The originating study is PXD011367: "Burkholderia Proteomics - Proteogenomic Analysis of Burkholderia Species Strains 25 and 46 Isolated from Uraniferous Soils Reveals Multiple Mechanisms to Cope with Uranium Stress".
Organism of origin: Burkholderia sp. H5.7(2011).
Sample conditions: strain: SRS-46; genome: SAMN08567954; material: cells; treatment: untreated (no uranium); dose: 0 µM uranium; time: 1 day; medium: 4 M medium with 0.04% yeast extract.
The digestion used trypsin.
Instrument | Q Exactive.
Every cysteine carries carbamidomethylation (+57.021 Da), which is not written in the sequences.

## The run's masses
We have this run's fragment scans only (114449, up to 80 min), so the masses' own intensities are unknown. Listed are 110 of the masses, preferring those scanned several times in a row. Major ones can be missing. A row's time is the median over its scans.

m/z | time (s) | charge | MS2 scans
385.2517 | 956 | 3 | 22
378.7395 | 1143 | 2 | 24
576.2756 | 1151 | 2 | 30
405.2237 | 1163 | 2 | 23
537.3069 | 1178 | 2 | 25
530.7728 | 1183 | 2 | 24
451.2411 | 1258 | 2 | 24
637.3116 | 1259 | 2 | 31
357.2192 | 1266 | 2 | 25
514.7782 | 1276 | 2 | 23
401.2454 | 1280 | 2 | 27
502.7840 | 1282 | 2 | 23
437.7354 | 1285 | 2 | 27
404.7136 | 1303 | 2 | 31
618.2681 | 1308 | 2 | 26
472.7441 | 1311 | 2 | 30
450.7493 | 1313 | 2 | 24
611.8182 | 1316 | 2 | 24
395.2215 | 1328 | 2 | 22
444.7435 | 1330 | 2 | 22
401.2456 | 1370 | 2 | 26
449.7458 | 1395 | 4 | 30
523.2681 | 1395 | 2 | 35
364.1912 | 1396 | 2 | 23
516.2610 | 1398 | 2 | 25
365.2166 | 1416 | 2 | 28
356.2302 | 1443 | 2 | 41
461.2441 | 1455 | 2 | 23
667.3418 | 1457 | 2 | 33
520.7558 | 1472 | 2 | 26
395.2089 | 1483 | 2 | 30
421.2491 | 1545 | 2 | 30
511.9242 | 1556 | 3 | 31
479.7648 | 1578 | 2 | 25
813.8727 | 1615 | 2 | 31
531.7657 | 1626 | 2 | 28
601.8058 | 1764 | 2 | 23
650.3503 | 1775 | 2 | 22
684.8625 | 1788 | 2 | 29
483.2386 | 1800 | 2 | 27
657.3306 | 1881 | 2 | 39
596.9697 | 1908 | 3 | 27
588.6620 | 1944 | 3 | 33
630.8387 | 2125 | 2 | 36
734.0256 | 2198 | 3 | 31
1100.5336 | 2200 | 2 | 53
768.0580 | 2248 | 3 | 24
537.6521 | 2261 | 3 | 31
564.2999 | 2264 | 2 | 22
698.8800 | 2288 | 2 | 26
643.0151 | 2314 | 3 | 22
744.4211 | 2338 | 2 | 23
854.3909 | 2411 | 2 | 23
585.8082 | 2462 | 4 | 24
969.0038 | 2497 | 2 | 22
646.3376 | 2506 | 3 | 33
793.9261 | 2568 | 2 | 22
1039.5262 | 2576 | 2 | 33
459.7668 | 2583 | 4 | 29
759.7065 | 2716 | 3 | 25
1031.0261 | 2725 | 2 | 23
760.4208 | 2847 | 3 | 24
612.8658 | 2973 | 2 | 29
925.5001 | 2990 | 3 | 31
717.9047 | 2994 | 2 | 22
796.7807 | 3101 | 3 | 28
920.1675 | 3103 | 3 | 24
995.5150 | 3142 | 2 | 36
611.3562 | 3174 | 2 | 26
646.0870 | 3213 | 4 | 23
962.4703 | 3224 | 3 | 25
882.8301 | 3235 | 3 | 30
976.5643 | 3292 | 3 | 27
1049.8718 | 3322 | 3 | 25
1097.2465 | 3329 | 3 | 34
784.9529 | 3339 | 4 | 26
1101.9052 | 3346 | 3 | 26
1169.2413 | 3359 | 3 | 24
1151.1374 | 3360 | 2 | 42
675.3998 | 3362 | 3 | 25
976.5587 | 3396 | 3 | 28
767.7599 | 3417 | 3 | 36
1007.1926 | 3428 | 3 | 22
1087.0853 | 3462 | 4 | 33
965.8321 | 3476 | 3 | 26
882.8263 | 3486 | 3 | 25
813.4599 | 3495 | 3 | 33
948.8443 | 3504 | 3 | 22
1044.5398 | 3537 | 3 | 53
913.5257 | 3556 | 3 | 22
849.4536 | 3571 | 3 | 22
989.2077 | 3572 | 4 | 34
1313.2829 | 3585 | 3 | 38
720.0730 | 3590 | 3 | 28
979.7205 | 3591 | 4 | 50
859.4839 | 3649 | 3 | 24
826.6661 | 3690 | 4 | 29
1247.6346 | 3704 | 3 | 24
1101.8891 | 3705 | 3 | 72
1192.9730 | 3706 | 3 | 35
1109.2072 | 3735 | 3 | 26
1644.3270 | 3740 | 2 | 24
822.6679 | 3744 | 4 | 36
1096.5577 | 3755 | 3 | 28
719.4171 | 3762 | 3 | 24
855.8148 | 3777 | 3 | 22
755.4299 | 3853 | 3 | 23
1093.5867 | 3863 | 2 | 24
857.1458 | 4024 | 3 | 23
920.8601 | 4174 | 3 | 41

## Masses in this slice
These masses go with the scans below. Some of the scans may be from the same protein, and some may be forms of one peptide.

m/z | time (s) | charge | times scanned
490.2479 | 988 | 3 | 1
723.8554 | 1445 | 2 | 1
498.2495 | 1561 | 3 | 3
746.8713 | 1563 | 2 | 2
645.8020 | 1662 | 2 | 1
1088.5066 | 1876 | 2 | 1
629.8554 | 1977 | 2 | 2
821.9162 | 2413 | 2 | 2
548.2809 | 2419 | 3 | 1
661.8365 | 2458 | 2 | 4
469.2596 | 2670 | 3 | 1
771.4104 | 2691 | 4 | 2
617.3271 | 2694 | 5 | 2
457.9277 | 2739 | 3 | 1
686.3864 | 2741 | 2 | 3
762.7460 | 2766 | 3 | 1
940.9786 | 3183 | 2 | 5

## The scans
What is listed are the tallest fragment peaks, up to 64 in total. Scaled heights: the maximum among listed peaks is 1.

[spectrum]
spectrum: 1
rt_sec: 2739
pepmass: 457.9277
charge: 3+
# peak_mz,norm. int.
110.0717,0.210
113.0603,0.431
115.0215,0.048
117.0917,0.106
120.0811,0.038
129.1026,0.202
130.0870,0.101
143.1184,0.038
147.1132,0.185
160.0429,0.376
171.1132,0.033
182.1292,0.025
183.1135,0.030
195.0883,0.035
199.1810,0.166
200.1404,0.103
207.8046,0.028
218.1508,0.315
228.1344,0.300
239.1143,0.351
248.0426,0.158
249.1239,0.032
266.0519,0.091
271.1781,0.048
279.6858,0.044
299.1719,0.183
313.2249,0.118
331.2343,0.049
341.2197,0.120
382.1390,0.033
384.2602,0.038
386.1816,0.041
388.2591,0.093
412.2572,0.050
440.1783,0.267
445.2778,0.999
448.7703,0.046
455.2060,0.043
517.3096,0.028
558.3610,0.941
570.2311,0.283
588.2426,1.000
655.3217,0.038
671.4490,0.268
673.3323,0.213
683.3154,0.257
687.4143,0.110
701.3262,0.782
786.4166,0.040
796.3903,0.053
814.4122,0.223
Peak assignments: 147.1132 y1, 218.1508 y2, 331.2343 y3, 388.2591 y4, 445.2778 y5, 558.3610 y6, 279.6858 y6^2, 671.4490 y7, 239.1143 b2, 386.1816 b3, 588.2426 b5, 701.3262 b6, 814.4122 b7, 129.1026 y1-18, 130.0870 y1-17, 200.1404 y2-18, 313.2249 y3-18, 384.2602 y8-17^2, 455.2060 b4-18, 570.2311 b5-18, 683.3154 b6-18, 673.3323 a6, 786.4166 a7, 143.1184 internal LG-28, 171.1132 internal LG, 228.1344 internal LGG, 249.1239 internal TF, 299.1719 internal GGLA, 341.2197 internal LLGG, 110.0717 imm(H), 120.0811 imm(F)
Possible identities:
1. HTFSDILLGGLAK: very strong, 99%
From: Threonine synthase (WK53_15720, A0AAW3N848, Burkholderia ubonensis)

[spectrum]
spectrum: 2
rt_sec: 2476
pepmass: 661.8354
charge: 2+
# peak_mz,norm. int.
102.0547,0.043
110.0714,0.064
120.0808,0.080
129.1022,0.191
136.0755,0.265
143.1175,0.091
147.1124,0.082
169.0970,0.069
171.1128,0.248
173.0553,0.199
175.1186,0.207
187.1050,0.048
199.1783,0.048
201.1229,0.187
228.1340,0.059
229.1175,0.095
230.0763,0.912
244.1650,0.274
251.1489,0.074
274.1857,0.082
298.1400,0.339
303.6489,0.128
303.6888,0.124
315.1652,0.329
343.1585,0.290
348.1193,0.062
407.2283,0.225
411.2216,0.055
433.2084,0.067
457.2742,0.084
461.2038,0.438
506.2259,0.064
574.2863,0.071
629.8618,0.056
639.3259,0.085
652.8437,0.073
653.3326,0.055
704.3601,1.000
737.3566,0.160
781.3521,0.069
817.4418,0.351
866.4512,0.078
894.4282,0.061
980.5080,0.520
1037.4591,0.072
Peak assignments: 147.1124 y1, 244.1650 y2, 407.2283 y3, 704.3601 y6, 817.4418 y7, 980.5080 y8, 173.0553 b2, 230.0763 b3, 343.1585 b4, 506.2259 b5, 129.1022 y1-18, 315.1652 a4, 143.1175 internal GL-28, 169.0970 internal PA, 171.1128 internal GL, 228.1340 internal GGL, 298.1400 internal PAE, 411.2216 internal LPAE, 461.2038 internal PAEY, 102.0547 imm(E), 136.0755 imm(Y)
Possible identities:
1. DGGLYLPAEYPK: very strong, 99%
From: Threonine synthase (WK53_15720, A0AAW3N848, Burkholderia ubonensis)

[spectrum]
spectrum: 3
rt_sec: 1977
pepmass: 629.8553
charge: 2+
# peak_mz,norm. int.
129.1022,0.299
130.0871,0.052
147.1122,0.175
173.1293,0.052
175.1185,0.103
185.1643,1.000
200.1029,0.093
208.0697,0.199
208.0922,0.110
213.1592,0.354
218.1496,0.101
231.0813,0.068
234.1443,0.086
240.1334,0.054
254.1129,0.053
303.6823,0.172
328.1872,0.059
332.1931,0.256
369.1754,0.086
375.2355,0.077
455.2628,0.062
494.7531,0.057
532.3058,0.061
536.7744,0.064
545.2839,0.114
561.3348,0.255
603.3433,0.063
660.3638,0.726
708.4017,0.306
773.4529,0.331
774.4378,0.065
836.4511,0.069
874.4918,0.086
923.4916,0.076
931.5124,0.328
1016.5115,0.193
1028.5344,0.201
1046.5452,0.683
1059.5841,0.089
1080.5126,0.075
Peak assignments: 147.1122 y1, 218.1496 y2, 332.1931 y3, 532.3058 y5, 603.3433 y6, 660.3638 y7, 773.4529 y8, 874.4918 y9, 931.5124 y10, 1046.5452 y11, 213.1592 b2, 328.1872 b3, 129.1022 y1-18, 130.0871 y1-17, 1028.5344 y11-18, 185.1643 a2
Possible identities:
1. VLDGTLGATVNAK: very strong, 99%
From: DUF748 domain-containing protein (JAO13_01075, A0A8I1AED2, Burkholderia cepacia)

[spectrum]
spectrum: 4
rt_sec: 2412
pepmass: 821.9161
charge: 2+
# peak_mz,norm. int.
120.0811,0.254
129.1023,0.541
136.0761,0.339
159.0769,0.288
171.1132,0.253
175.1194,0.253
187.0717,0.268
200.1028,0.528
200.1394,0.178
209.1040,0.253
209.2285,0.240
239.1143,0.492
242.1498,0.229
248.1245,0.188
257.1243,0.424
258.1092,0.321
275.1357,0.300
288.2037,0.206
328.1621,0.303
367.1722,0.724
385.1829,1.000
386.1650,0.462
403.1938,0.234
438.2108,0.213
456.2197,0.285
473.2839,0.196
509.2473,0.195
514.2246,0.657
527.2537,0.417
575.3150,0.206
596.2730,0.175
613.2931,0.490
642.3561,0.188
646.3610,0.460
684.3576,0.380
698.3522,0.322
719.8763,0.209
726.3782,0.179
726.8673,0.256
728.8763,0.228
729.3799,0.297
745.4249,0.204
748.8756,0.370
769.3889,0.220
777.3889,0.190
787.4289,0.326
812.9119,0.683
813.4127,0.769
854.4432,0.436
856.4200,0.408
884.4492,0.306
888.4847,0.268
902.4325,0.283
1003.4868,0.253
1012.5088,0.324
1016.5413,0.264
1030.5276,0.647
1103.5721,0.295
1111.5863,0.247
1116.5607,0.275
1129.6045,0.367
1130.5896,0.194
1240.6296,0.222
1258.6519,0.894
Peak assignments: 248.1245 y3, 385.1829 y4, 456.2197 y5, 527.2537 y6, 902.4325 y9, 1030.5276 y10, 1129.6045 y11, 728.8763 y14^2, 187.0717 b2, 258.1092 b3, 386.1650 b4, 514.2246 b5, 613.2931 b6, 856.4200 b8, 1003.4868 b9, 1116.5607 b10, 1258.6519 b12, 698.3522 b13^2, 748.8756 b14^2, 777.3889 b15^2, 367.1722 y4-18, 438.2108 y5-18, 509.2473 y6-18, 769.3889 y8-18, 1012.5088 y10-18, 1111.5863 y11-18, 684.3576 y13-18^2, 719.8763 y14-18^2, 596.2730 b6-17, 1240.6296 b12-18, 159.0769 a2, 812.9119 precursor-18^2, 813.4127 precursor-17^2, 200.1028 internal AQ, 209.1040 internal AH, 239.1143 internal HT, 257.1243 internal QQ, 328.1621 internal AQQ, 120.0811 imm(F), 729.3799 y14^2+i
Possible identities:
1. ADAQQVKDFIAAHTGA: very strong, 99%
From: Threonine synthase (WK53_15720, A0AAW3N848, Burkholderia ubonensis)

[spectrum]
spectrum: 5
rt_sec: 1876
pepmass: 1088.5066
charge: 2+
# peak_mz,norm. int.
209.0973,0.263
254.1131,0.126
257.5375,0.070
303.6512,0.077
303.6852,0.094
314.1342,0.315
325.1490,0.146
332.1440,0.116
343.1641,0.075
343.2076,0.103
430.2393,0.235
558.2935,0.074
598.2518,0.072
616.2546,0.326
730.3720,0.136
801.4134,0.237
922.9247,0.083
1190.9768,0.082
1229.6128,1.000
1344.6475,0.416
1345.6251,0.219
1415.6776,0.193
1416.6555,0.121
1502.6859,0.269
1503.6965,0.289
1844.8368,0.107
Peak assignments: 343.2076 y3, 430.2393 y4, 558.2935 y5, 730.3720 y7, 801.4134 y8, 1229.6128 y12, 1344.6475 y13, 1415.6776 y14, 1502.6859 y15, 1844.8368 y19, 922.9247 y19^2, 332.1440 b3, 314.1342 b3-18, 1503.6965 y15+i
Possible identities:
1. (ac)-STTPSSASADPTTEATAQSPAR: strong, 90%
From: Guanosine-3',5'-bis(Diphosphate) 3'-pyrophosphohydrolase (BW685_28395, A0A1R1J4L3, Burkholderia ubonensis)

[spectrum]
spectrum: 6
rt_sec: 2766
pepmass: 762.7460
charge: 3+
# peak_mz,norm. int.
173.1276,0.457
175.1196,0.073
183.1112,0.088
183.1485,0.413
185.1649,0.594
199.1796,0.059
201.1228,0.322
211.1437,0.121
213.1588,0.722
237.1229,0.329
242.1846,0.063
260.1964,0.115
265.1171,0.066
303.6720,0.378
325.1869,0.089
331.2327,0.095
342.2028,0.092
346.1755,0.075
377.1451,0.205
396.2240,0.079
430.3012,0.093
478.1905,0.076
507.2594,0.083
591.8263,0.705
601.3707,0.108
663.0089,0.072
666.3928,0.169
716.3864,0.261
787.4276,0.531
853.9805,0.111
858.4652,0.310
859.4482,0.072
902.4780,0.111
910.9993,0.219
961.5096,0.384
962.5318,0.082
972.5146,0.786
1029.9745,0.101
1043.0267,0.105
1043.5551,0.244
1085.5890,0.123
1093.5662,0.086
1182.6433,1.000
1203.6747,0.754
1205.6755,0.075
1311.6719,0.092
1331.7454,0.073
Peak assignments: 260.1964 y2, 331.2327 y3, 430.3012 y4, 1203.6747 y11, 1331.7454 y12, 666.3928 y12^2, 910.9993 y16^2, 961.5096 y17^2, 1093.5662 y19^2, 201.1228 b2, 242.1846 y2-18, 902.4780 y16-17^2, 183.1112 b2-18, 346.1755 b3-18, 173.1276 a2, 377.1451 internal DNF, 478.1905 internal TDNF
Possible identities:
1. VTYTDNFIKPNYTANLVAIK picked at isotope +1: strong, 90%
From: DUF748 domain-containing protein (JAO13_01075, A0A8I1AED2, Burkholderia cepacia)

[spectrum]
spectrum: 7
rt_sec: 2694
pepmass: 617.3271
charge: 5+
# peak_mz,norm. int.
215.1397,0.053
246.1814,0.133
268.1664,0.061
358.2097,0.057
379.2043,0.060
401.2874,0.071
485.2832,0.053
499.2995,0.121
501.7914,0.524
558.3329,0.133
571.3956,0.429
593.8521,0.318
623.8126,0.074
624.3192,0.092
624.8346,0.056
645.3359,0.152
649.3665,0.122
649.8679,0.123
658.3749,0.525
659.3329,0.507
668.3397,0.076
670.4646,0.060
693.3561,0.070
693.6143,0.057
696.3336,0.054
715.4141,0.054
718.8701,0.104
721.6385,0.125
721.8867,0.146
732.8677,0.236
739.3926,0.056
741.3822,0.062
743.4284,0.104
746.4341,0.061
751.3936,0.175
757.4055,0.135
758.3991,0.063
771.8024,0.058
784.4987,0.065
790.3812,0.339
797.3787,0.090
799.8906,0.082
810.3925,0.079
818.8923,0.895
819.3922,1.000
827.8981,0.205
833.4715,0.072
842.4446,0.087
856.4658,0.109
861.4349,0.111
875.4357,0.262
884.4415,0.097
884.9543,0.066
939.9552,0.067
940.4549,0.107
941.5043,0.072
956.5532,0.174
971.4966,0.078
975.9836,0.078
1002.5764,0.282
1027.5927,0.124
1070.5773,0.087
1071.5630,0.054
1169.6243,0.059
Peak assignments: 246.1814 y2, 1002.5764 y8, 501.7914 y8^2, 558.3329 y9^2, 593.8521 y10^2, 658.3749 y11^2, 743.4284 y13^2, 668.3397 b12^2, 827.8981 b15^2, 884.4415 b16^2, 649.3665 y11-18^2, 649.8679 y11-17^2, 696.3336 b6-18, 623.8126 b11-18^2, 659.3329 b12-18^2, 732.8677 b13-18^2, 790.3812 b14-18^2, 818.8923 b15-18^2, 819.3922 b15-17^2, 875.4357 b16-18^2, 939.9552 b17-18^2, 757.4055 internal PQRFEV, 624.3192 b11-18^2+i, 940.4549 b17-18^2+i
Possible identities:
1. EALDREPERPAAFDGLEALPQRFEVVK: strong, 90%
From: Threonine synthase (WK53_15720, A0AAW3N848, Burkholderia ubonensis)

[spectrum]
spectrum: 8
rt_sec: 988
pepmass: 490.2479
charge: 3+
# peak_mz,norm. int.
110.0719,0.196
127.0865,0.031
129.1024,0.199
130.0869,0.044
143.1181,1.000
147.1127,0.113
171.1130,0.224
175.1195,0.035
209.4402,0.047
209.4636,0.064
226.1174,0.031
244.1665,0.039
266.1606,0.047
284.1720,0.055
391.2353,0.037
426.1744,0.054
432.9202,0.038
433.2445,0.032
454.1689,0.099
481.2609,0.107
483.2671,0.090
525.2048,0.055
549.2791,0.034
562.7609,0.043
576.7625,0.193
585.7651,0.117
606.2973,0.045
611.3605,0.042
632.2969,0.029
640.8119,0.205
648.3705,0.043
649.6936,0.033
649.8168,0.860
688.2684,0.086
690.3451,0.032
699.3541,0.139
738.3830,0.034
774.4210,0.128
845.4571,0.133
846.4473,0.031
Peak assignments: 147.1127 y1, 284.1720 y2, 483.2671 y4, 611.3605 y5, 774.4210 y6, 845.4571 y7, 549.2791 y9^2, 606.2973 y10^2, 649.8168 y11^2, 699.3541 y12^2, 171.1130 b2, 129.1024 y1-18, 130.0869 y1-17, 266.1606 y2-18, 640.8119 y11-18^2, 690.3451 y12-18^2, 143.1181 a2, 454.1689 internal SNDH, 110.0719 imm(H)
Possible identities:
1. AVSNDHAYKAQHK: very strong, 99%
From: Threonine synthase (WK53_15720, A0AAW3N848, Burkholderia ubonensis)

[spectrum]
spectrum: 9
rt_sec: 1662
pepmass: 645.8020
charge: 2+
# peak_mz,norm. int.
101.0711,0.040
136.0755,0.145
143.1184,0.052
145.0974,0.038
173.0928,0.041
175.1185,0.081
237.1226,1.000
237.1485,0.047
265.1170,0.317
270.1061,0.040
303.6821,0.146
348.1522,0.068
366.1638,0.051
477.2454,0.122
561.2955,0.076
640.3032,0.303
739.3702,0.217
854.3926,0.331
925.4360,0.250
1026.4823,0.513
Peak assignments: 175.1185 y1, 477.2454 y4, 640.3032 y5, 739.3702 y6, 854.3926 y7, 925.4360 y8, 1026.4823 y9, 265.1170 b2, 366.1638 b3, 348.1522 b3-18, 237.1226 a2, 145.0974 internal TA-28, 173.0928 internal TA, 136.0755 imm(Y)
Possible identities:
1. TYTADVYSNTR: very strong, 99%
From: a variant or close relative of Threonine synthase (WK53_15720, A0AAW3N848, Burkholderia ubonensis)

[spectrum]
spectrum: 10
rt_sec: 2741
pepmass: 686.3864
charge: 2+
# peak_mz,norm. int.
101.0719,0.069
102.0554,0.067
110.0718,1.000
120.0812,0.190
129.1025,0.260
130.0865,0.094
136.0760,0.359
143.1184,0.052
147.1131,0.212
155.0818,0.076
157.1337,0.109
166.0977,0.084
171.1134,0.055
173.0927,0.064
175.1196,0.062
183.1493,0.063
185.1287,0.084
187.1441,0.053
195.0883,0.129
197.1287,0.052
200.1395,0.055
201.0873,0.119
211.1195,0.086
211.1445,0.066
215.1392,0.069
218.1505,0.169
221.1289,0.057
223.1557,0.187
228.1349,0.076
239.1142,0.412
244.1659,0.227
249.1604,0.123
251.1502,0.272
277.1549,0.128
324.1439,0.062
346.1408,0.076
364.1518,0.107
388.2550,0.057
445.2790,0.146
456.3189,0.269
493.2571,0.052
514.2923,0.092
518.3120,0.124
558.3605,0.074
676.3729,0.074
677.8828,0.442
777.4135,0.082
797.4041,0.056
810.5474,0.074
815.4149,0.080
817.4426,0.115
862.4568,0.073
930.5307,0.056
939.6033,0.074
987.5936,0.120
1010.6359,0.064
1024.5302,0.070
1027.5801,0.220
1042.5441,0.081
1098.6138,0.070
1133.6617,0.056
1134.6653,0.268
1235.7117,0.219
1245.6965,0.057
Same neutral mass as scan 1, in a different charge state and at about the same time. The peaks in common include that scan's b2, y1, y2, y4, y5 and y6.
Peak assignments: 147.1131 y1, 218.1505 y2, 388.2550 y4, 445.2790 y5, 558.3605 y6, 1133.6617 y11, 239.1142 b2, 129.1025 y1-18, 130.0865 y1-17, 200.1395 y2-18, 211.1195 a2, 677.8828 precursor-17^2, 228.1349 internal LGG, 110.0718 imm(H), 120.0812 imm(F)
Possible identities:
1. HTFSDILLGGLAK: very strong, 99%
From: Threonine synthase (WK53_15720, A0AAW3N848, Burkholderia ubonensis)

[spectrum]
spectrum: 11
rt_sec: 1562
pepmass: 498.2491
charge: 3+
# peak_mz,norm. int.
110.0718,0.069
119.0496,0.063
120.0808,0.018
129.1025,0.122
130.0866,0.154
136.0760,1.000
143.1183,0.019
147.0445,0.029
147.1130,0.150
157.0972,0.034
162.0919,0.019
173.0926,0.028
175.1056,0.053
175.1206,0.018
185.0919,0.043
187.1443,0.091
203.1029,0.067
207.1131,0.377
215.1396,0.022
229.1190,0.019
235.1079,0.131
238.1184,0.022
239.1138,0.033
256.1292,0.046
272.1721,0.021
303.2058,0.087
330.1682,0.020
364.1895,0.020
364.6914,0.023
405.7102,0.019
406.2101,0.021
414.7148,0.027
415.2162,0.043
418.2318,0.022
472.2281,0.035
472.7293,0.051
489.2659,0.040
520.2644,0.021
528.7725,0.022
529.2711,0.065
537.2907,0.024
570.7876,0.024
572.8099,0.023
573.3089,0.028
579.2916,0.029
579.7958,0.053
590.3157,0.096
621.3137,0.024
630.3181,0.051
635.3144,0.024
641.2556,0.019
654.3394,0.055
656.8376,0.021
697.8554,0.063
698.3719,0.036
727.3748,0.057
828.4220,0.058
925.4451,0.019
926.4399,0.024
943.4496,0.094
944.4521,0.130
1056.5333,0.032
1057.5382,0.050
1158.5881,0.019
Peak assignments: 147.1130 y1, 303.2058 y3, 418.2318 y4, 489.2659 y5, 590.3157 y6, 727.3748 y7, 364.1895 y7^2, 828.4220 y8, 414.7148 y8^2, 943.4496 y9, 472.2281 y9^2, 1056.5333 y10, 528.7725 y10^2, 579.2916 y11^2, 235.1079 b2, 129.1025 y1-18, 130.0866 y1-17, 405.7102 y8-18^2, 925.4451 y9-18, 207.1131 a2, 157.0972 internal GV, 173.0926 internal AT, 185.0919 internal TT-18, 187.1443 internal TI-28, 203.1029 internal TT, 215.1396 internal TI, 229.1190 internal ID, 239.1138 internal TH, 330.1682 internal TID, 110.0718 imm(H), 136.0760 imm(Y)
Possible identities:
1. YATTIDTHTADGVK: very strong, 99%
From: Threonine synthase (WK53_15720, A0AAW3N848, Burkholderia ubonensis)

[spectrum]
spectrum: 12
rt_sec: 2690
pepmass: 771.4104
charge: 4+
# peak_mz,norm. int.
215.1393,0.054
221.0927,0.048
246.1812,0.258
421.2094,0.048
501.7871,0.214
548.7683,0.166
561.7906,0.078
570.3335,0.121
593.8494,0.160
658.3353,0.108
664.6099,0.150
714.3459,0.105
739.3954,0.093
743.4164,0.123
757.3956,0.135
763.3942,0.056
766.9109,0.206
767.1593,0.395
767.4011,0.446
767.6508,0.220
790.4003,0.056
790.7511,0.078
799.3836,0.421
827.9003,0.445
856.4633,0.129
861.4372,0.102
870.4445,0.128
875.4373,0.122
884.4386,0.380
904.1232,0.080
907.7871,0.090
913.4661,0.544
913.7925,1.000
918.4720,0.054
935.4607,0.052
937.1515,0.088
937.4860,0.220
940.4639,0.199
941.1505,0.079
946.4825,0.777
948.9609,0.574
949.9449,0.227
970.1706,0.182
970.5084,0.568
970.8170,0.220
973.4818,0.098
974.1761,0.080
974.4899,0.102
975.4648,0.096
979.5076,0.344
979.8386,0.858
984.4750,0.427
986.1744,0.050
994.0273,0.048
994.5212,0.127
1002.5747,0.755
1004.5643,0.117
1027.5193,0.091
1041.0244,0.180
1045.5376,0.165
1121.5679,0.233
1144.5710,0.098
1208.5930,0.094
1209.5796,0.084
Same neutral mass as scan 7, at another charge and at about the same time. The peaks in common include that scan's b15^2, b16^2, y2, y8, y8^2, y10^2 and y13^2.
Peak assignments: 246.1812 y2, 1002.5747 y8, 501.7871 y8^2, 593.8494 y10^2, 743.4164 y13^2, 994.0273 y18^2, 714.3459 b6, 548.7683 b9^2, 799.3836 b14^2, 827.9003 b15^2, 884.4386 b16^2, 948.9609 b17^2, 984.4750 b18^2, 1041.0244 b19^2, 870.4445 b23^3, 913.4661 b24^3, 946.4825 b25^3, 979.5076 b26^3, 875.4373 b16-18^2, 975.4648 b18-18^2, 1144.5710 b21-18^2, 766.9109 precursor-18^4, 767.1593 precursor-17^4, 658.3353 internal PQRFE, 757.3956 internal PQRFEV, 913.7925 b24^3+i, 979.8386 b26^3+i
Possible identities:
1. EALDREPERPAAFDGLEALPQRFEVVK: strong, 90%
From: Threonine synthase (WK53_15720, A0AAW3N848, Burkholderia ubonensis)

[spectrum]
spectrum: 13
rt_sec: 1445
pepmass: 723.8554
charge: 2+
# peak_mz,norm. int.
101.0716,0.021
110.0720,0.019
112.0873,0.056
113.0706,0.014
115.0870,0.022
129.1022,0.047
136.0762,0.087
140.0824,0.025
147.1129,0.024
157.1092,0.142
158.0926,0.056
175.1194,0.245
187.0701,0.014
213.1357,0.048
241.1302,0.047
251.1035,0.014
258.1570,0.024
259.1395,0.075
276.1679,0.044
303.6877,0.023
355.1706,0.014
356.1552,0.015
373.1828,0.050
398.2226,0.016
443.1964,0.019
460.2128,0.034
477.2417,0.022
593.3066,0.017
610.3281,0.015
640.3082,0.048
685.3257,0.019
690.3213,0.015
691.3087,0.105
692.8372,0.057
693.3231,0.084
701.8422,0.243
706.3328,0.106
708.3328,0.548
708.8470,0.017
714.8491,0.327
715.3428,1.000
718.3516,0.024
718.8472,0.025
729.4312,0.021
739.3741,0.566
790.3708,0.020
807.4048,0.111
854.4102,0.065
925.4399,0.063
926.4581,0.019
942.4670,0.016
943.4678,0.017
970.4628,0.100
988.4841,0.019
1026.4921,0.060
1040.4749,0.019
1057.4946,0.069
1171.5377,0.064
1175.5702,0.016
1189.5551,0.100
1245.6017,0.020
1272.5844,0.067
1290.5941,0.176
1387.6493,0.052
Against scan 9, this peptide measures about 156.11 Da heavier. Recurring here: that scan's y1, y4, y5, y6, y7, y8 and y9.
Peak assignments: 175.1194 y1, 276.1679 y2, 477.2417 y4, 640.3082 y5, 739.3741 y6, 854.4102 y7, 925.4399 y8, 1026.4921 y9, 1189.5551 y10, 1290.5941 y11, 258.1570 b2, 593.3066 b5, 708.3328 b6, 807.4048 b7, 970.4628 b8, 1057.4946 b9, 1171.5377 b10, 1272.5844 b11, 157.1092 y1-18, 158.0926 y1-17, 259.1395 y2-17, 373.1828 y3-17, 460.2128 y4-17, 241.1302 b2-17, 690.3213 b6-18, 691.3087 b6-17, 790.3708 b7-17, 1040.4749 b9-17, 942.4670 a8, 714.8491 precursor-18^2, 715.3428 precursor-17^2, 187.0701 internal AD, 251.1035 internal YS, 112.0873 imm(R-17), 136.0762 imm(Y), 943.4678 a8+i
Possible identities:
1. RTYTADVYSNTR: very strong, 99%
From: a variant or close relative of Threonine synthase (WK53_15720, A0AAW3N848, Burkholderia ubonensis)

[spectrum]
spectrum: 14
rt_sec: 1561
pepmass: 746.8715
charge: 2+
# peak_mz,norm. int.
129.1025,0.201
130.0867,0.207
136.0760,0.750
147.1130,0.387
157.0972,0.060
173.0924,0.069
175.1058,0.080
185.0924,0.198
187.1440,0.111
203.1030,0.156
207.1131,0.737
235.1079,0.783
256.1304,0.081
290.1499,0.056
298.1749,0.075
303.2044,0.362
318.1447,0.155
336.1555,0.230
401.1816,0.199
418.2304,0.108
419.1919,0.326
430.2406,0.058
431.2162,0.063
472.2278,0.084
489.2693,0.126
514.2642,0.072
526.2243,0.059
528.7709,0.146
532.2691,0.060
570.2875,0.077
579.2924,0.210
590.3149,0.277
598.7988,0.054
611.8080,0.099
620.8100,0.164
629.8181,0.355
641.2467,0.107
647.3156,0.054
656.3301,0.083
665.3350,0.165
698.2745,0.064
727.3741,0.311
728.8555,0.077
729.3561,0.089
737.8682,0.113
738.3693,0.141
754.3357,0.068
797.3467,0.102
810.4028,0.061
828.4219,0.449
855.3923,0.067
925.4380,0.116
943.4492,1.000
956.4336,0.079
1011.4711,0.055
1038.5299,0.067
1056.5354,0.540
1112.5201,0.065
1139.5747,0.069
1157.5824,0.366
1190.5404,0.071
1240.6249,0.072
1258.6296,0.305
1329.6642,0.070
Same neutral mass as scan 11, in a different charge state and at about the same time. The peaks in common include scan 11's y6, y7, y8, y9, y9^2, y10, y10^2 and y11^2.
Peak assignments: 147.1130 y1, 303.2044 y3, 418.2304 y4, 489.2693 y5, 590.3149 y6, 727.3741 y7, 828.4219 y8, 943.4492 y9, 472.2278 y9^2, 1056.5354 y10, 528.7709 y10^2, 1157.5824 y11, 579.2924 y11^2, 1258.6296 y12, 629.8181 y12^2, 1329.6642 y13, 665.3350 y13^2, 235.1079 b2, 336.1555 b3, 1190.5404 b11, 129.1025 y1-18, 130.0867 y1-17, 925.4380 y9-18, 1038.5299 y10-18, 1139.5747 y11-18, 570.2875 y11-18^2, 1240.6249 y12-18, 620.8100 y12-18^2, 656.3301 y13-18^2, 318.1447 b3-18, 419.1919 b4-18, 207.1131 a2, 737.8682 precursor-18^2, 157.0972 internal GV, 173.0924 internal AT, 185.0924 internal TT-18, 203.1030 internal TT, 431.2162 internal TTID, 136.0760 imm(Y), 738.3693 precursor-18^2+i
Possible identities:
1. YATTIDTHTADGVK: very strong, 99%
From: Threonine synthase (WK53_15720, A0AAW3N848, Burkholderia ubonensis)

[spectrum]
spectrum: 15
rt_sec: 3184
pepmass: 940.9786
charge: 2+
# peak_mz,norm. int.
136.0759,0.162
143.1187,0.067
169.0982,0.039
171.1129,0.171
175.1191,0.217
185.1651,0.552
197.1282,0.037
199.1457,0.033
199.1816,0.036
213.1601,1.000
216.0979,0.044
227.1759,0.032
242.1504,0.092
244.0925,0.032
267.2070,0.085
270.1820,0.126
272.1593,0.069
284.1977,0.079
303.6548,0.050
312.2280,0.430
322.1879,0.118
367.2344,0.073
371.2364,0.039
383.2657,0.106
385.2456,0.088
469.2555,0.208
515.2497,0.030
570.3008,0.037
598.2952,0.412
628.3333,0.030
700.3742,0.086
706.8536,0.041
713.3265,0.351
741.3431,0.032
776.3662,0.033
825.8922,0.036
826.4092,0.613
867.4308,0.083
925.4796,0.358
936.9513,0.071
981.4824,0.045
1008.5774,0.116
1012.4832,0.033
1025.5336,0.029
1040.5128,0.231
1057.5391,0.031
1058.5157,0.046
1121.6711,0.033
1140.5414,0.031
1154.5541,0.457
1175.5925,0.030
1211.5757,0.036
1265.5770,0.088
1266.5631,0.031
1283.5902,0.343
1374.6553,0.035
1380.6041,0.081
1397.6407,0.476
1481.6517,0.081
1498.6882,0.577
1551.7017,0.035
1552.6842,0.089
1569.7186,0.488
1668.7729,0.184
Peak assignments: 175.1191 y1, 322.1879 y2, 469.2555 y3, 598.2952 y4, 713.3265 y5, 826.4092 y6, 925.4796 y7, 1040.5128 y8, 1154.5541 y9, 1283.5902 y10, 1397.6407 y11, 1498.6882 y12, 1569.7186 y13, 213.1601 b2, 312.2280 b3, 383.2657 b4, 1265.5770 y10-18, 1266.5631 y10-17, 1380.6041 y11-17, 1481.6517 y12-17, 1551.7017 y13-18, 1552.6842 y13-17, 825.8922 y14-18^2, 185.1651 a2, 143.1187 internal VA-28, 171.1129 internal VA, 199.1457 internal VV, 216.0979 internal TN, 244.0925 internal NE, 270.1820 internal VVA, 272.1593 internal VAT
Possible identities:
1. LVVATNENDVLDEFFR: very strong, 99%
From: Threonine synthase (WK53_15720, A0AAW3N848, Burkholderia ubonensis)

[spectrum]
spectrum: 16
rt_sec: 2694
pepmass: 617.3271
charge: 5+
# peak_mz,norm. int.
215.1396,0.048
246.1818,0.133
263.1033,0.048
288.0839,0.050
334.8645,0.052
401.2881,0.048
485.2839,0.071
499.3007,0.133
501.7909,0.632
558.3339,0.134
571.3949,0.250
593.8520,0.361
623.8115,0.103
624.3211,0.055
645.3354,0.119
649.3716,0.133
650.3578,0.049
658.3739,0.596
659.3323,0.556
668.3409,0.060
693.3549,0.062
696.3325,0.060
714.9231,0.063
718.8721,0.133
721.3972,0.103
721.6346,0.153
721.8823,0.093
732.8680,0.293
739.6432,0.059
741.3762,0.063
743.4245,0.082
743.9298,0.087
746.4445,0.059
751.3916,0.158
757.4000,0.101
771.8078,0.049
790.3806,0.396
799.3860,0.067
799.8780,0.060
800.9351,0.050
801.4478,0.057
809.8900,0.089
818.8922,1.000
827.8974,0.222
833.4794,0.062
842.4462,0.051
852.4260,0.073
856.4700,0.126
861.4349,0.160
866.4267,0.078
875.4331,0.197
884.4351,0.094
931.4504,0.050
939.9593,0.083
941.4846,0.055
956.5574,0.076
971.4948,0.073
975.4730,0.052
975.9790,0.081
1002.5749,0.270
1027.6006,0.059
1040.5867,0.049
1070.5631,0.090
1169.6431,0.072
Same precursor as scan 7 and at about the same time. Recurring here: that scan's b16^2, y2, y8, y8^2, y9^2, y10^2, y11^2 and y13^2.
Peak assignments: 246.1818 y2, 1002.5749 y8, 501.7909 y8^2, 334.8645 y8^3, 558.3339 y9^2, 593.8520 y10^2, 658.3739 y11^2, 714.9231 y12^2, 743.4245 y13^2, 800.9351 y14^2, 668.3409 b12^2, 799.3860 b14^2, 827.8974 b15^2, 884.4351 b16^2, 649.3716 y11-18^2, 696.3325 b6-18, 623.8115 b11-18^2, 659.3323 b12-18^2, 732.8680 b13-18^2, 790.3806 b14-18^2, 818.8922 b15-18^2, 875.4331 b16-18^2, 939.9593 b17-18^2, 975.4730 b18-18^2, 263.1033 internal FD, 757.4000 internal PQRFEV, 743.9298 y13^2+i, 975.9790 b18-18^2+i
Possible identities:
1. EALDREPERPAAFDGLEALPQRFEVVK: strong, 90%
From: Threonine synthase (WK53_15720, A0AAW3N848, Burkholderia ubonensis)

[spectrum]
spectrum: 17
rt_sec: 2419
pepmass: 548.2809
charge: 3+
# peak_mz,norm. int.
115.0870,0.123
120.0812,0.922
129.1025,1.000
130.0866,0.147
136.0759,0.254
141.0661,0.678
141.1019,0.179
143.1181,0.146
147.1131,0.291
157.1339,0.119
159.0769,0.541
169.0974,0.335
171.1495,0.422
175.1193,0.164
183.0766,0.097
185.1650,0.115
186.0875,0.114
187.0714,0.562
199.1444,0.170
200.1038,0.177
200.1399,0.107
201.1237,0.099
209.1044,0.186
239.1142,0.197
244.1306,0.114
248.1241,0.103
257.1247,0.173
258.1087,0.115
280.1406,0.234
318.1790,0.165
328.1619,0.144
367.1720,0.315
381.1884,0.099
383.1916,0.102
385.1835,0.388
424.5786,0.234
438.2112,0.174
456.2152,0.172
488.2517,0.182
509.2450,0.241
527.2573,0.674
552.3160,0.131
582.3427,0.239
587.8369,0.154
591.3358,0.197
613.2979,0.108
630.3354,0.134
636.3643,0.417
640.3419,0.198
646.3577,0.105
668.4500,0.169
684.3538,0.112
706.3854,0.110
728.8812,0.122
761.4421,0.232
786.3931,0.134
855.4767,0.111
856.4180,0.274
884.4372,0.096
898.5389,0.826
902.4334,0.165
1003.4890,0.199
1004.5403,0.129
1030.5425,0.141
Same neutral mass as scan 4, in a different charge state and at about the same time. Recurring here: scan 4's b6, b8, b9, y3, y4, y6, y9 and y14^2.
Peak assignments: 248.1241 y3, 385.1835 y4, 527.2573 y6, 640.3419 y7, 902.4334 y9, 728.8812 y14^2, 786.3931 y15^2, 187.0714 b2, 258.1087 b3, 613.2979 b6, 856.4180 b8, 1003.4890 b9, 367.1720 y4-18, 438.2112 y5-18, 509.2450 y6-18, 684.3538 y13-18^2, 159.0769 a2, 280.1406 internal AAH, 328.1619 internal AQQ, 381.1884 internal AAHT, 120.0812 imm(F)
Possible identities:
1. ADAQQVKDFIAAHTGA: very strong, 99%
From: Threonine synthase (WK53_15720, A0AAW3N848, Burkholderia ubonensis)

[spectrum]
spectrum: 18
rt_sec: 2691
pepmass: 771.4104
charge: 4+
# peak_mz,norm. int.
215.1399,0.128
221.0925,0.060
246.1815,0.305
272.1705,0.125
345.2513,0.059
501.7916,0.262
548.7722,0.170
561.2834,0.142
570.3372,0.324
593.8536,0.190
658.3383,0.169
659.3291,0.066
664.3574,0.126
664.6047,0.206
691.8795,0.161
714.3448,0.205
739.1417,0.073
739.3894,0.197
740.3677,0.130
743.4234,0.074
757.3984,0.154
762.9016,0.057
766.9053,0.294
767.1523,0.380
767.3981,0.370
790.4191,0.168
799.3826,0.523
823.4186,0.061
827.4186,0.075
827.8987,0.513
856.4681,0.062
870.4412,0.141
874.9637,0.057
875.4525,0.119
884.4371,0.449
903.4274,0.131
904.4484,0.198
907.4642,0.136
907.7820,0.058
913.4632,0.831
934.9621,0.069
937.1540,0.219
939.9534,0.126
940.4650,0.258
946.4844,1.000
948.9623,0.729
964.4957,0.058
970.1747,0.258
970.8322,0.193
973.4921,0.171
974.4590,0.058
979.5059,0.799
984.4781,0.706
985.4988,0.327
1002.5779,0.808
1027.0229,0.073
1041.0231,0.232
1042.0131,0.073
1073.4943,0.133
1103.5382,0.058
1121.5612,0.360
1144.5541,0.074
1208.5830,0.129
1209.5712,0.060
The same precursor as scan 12 and at about the same time. Recurring here: that scan's b24^3, b25^3, b26^3, y2, y8, y8^2, y10^2 and y13^2.
Peak assignments: 246.1815 y2, 345.2513 y3, 1002.5779 y8, 501.7916 y8^2, 593.8536 y10^2, 743.4234 y13^2, 739.1417 y26^4, 714.3448 b6, 548.7722 b9^2, 799.3826 b14^2, 827.8987 b15^2, 884.4371 b16^2, 948.9623 b17^2, 984.4781 b18^2, 1041.0231 b19^2, 870.4412 b23^3, 913.4632 b24^3, 946.4844 b25^3, 979.5059 b26^3, 659.3291 b12-18^2, 939.9534 b17-18^2, 766.9053 precursor-18^4, 767.1523 precursor-17^4, 561.2834 internal QRFE, 658.3383 internal PQRFE, 757.3984 internal PQRFEV, 739.3894 y26^4+i, 767.3981 precursor-17^4+i
Possible identities:
1. EALDREPERPAAFDGLEALPQRFEVVK: strong, 90%
From: Threonine synthase (WK53_15720, A0AAW3N848, Burkholderia ubonensis)

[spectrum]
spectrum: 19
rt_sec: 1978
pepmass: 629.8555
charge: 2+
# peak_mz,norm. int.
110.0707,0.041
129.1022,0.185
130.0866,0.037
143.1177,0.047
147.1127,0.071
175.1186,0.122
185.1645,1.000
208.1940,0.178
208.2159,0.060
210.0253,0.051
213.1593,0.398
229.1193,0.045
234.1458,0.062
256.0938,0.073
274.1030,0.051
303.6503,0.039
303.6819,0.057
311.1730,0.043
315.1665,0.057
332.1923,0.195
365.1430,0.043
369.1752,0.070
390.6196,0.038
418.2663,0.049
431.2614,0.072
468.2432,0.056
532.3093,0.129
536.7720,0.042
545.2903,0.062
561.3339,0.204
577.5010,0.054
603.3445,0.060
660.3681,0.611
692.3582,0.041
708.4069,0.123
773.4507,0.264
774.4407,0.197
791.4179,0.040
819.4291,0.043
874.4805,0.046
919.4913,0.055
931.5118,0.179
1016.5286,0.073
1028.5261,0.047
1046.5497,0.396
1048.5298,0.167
Same precursor as scan 3 and at about the same time. Recurring here: that scan's y1, y3, y5, y6, y7, y8, y10 and y11.
Peak assignments: 147.1127 y1, 332.1923 y3, 431.2614 y4, 532.3093 y5, 603.3445 y6, 660.3681 y7, 773.4507 y8, 931.5118 y10, 1046.5497 y11, 213.1593 b2, 129.1022 y1-18, 130.0866 y1-17, 315.1665 y3-17, 1028.5261 y11-18, 468.2432 b5-18, 185.1645 a2, 229.1193 internal LD, 256.0938 internal DGT-18, 274.1030 internal DGT
Possible identities:
1. VLDGTLGATVNAK: very strong, 99%
From: DUF748 domain-containing protein (JAO13_01075, A0A8I1AED2, Burkholderia cepacia)

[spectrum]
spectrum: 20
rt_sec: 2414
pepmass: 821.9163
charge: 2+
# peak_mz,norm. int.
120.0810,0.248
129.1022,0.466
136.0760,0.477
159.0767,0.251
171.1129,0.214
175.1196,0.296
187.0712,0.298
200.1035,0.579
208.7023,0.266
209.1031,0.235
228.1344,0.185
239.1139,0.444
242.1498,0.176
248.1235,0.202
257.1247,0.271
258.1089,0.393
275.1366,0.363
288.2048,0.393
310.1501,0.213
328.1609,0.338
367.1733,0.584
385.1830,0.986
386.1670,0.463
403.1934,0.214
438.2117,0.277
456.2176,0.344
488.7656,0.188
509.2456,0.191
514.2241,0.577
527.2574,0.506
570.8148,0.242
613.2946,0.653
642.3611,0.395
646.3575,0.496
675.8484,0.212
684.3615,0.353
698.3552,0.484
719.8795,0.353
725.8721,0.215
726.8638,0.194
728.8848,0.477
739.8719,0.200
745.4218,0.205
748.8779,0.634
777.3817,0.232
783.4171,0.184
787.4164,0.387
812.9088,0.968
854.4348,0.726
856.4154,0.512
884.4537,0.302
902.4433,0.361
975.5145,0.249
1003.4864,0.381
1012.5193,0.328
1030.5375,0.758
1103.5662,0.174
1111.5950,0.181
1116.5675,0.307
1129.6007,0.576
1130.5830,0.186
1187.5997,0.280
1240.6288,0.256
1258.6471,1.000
The same precursor as scan 4 and at about the same time. Shared peaks include scan 4's y3, y4, y5, y6, y9, y10, y11 and y14^2.
Peak assignments: 248.1235 y3, 385.1830 y4, 456.2176 y5, 527.2574 y6, 787.4164 y8, 902.4433 y9, 1030.5375 y10, 1129.6007 y11, 728.8848 y14^2, 187.0712 b2, 258.1089 b3, 386.1670 b4, 514.2241 b5, 613.2946 b6, 856.4154 b8, 1003.4864 b9, 1116.5675 b10, 1187.5997 b11, 1258.6471 b12, 698.3552 b13^2, 748.8779 b14^2, 777.3817 b15^2, 367.1733 y4-18, 438.2117 y5-18, 509.2456 y6-18, 1012.5193 y10-18, 1111.5950 y11-18, 684.3615 y13-18^2, 719.8795 y14-18^2, 1240.6288 b12-18, 739.8719 b14-18^2, 159.0767 a2, 812.9088 precursor-18^2, 200.1035 internal AQ, 209.1031 internal AH, 228.1344 internal QV, 239.1139 internal HT, 257.1247 internal QQ, 310.1501 internal AHT, 328.1609 internal AQQ, 120.0810 imm(F)
Possible identities:
1. ADAQQVKDFIAAHTGA: very strong, 99%
From: Threonine synthase (WK53_15720, A0AAW3N848, Burkholderia ubonensis)

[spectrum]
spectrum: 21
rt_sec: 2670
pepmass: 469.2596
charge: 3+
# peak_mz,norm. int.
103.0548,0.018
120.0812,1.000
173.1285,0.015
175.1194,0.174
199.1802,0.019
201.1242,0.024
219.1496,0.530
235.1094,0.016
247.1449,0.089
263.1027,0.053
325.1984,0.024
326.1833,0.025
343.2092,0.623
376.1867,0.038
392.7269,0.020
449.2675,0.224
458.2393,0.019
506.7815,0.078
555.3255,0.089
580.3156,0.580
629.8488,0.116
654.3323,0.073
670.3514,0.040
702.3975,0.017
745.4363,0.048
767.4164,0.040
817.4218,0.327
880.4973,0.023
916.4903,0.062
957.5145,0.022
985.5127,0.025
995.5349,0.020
Peak assignments: 175.1194 y1, 343.2092 y3, 458.2393 y4, 392.7269 y7^2, 449.2675 y8^2, 506.7815 y9^2, 580.3156 y10^2, 629.8488 y11^2, 247.1449 b2, 325.1984 y3-18, 326.1833 y3-17, 654.3323 y6-17, 767.4164 y7-17, 880.4973 y8-17, 995.5349 y9-17, 219.1496 a2, 235.1094 internal FD-28, 263.1027 internal FD, 376.1867 internal FDL, 120.0812 imm(F)
Possible identities:
1. FVFDLLGRDPAR: very strong, 99%
From: Threonine synthase (WK53_15720, A0AAW3N848, Burkholderia ubonensis)

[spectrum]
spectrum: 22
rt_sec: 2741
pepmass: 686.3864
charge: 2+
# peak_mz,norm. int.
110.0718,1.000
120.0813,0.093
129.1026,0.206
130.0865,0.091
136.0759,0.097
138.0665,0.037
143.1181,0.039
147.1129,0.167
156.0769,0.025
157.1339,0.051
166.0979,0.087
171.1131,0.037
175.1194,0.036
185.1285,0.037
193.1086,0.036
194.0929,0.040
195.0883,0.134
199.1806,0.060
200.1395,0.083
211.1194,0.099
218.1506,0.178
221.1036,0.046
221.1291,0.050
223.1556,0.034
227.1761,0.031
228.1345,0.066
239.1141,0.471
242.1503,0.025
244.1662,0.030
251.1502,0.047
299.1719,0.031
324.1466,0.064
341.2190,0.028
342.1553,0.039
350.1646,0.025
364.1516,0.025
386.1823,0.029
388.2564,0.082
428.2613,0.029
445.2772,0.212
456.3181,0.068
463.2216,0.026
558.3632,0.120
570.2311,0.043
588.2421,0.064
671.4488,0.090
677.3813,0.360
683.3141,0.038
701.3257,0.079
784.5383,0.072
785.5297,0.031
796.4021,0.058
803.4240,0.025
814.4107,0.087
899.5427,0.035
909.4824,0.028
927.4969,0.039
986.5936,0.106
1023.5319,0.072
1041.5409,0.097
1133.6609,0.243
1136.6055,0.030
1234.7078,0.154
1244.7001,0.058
Same precursor as scan 10 and at about the same time. The peaks in common include that scan's b2, y1, y2, y4, y5, y6 and y11.
Peak assignments: 147.1129 y1, 218.1506 y2, 388.2564 y4, 445.2772 y5, 558.3632 y6, 671.4488 y7, 784.5383 y8, 986.5936 y10, 1133.6609 y11, 1234.7078 y12, 239.1141 b2, 386.1823 b3, 588.2421 b5, 701.3257 b6, 814.4107 b7, 927.4969 b8, 1041.5409 b10, 129.1026 y1-18, 130.0865 y1-17, 200.1395 y2-18, 221.1036 b2-18, 570.2311 b5-18, 683.3141 b6-18, 796.4021 b7-18, 909.4824 b8-18, 1023.5319 b10-18, 1136.6055 b11-18, 211.1194 a2, 677.3813 precursor-18^2, 143.1181 internal LG-28, 157.1339 internal LA-28, 171.1131 internal LG, 185.1285 internal LA, 199.1806 internal IL-28, 227.1761 internal IL, 228.1345 internal LGG, 242.1503 internal GLA, 299.1719 internal GGLA, 341.2190 internal LLGG, 463.2216 internal FSDI, 110.0718 imm(H), 120.0813 imm(F)
Possible identities:
1. HTFSDILLGGLAK: very strong, 99%
From: Threonine synthase (WK53_15720, A0AAW3N848, Burkholderia ubonensis)

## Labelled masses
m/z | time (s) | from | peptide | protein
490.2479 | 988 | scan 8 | AVSNDHAYKAQHK | Threonine synthase (A0AAW3N848)
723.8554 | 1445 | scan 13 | RTYTADVYSNTR | a variant or close relative of Threonine synthase (A0AAW3N848)
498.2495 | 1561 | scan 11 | YATTIDTHTADGVK | Threonine synthase (A0AAW3N848)
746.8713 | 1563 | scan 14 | YATTIDTHTADGVK | Threonine synthase (A0AAW3N848)
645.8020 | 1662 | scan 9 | TYTADVYSNTR | a variant or close relative of Threonine synthase (A0AAW3N848)
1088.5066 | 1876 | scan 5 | (ac)-STTPSSASADPTTEATAQSPAR | Guanosine-3',5'-bis(Diphosphate) 3'-pyrophosphohydrolase (A0A1R1J4L3)
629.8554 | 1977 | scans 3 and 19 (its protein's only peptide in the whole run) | VLDGTLGATVNAK | DUF748 domain-containing protein (A0A8I1AED2) (rests on one peptide)
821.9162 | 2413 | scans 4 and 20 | ADAQQVKDFIAAHTGA | Threonine synthase (A0AAW3N848)
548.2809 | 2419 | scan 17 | ADAQQVKDFIAAHTGA | Threonine synthase (A0AAW3N848)
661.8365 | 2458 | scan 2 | DGGLYLPAEYPK | Threonine synthase (A0AAW3N848)
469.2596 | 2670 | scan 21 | FVFDLLGRDPAR | Threonine synthase (A0AAW3N848)
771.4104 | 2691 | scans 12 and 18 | EALDREPERPAAFDGLEALPQRFEVVK | Threonine synthase (A0AAW3N848)
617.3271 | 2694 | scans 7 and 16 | EALDREPERPAAFDGLEALPQRFEVVK | Threonine synthase (A0AAW3N848)
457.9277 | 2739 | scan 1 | HTFSDILLGGLAK | Threonine synthase (A0AAW3N848)
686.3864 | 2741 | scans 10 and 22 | HTFSDILLGGLAK | Threonine synthase (A0AAW3N848)
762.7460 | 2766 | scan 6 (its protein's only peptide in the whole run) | VTYTDNFIKPNYTANLVAIK picked at isotope +1 | DUF748 domain-containing protein (A0A8I1AED2) (rests on one peptide)
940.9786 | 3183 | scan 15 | LVVATNENDVLDEFFR | Threonine synthase (A0AAW3N848)

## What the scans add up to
- Scans 1, 2, 4, 7, 8, 9, 10, 11, 12, 13, 14, 15, 16, 17, 18, 20, 21 and 22: 10 peptides of Threonine synthase (WK53_15720, A0AAW3N848, Burkholderia ubonensis) or of its close relatives.
- Scans 3, 6 and 19: 2 peptides of DUF748 domain-containing protein (JAO13_01075, A0A8I1AED2, Burkholderia cepacia). These scans cover residues 498-510 and 886-905 of its 1266 residues.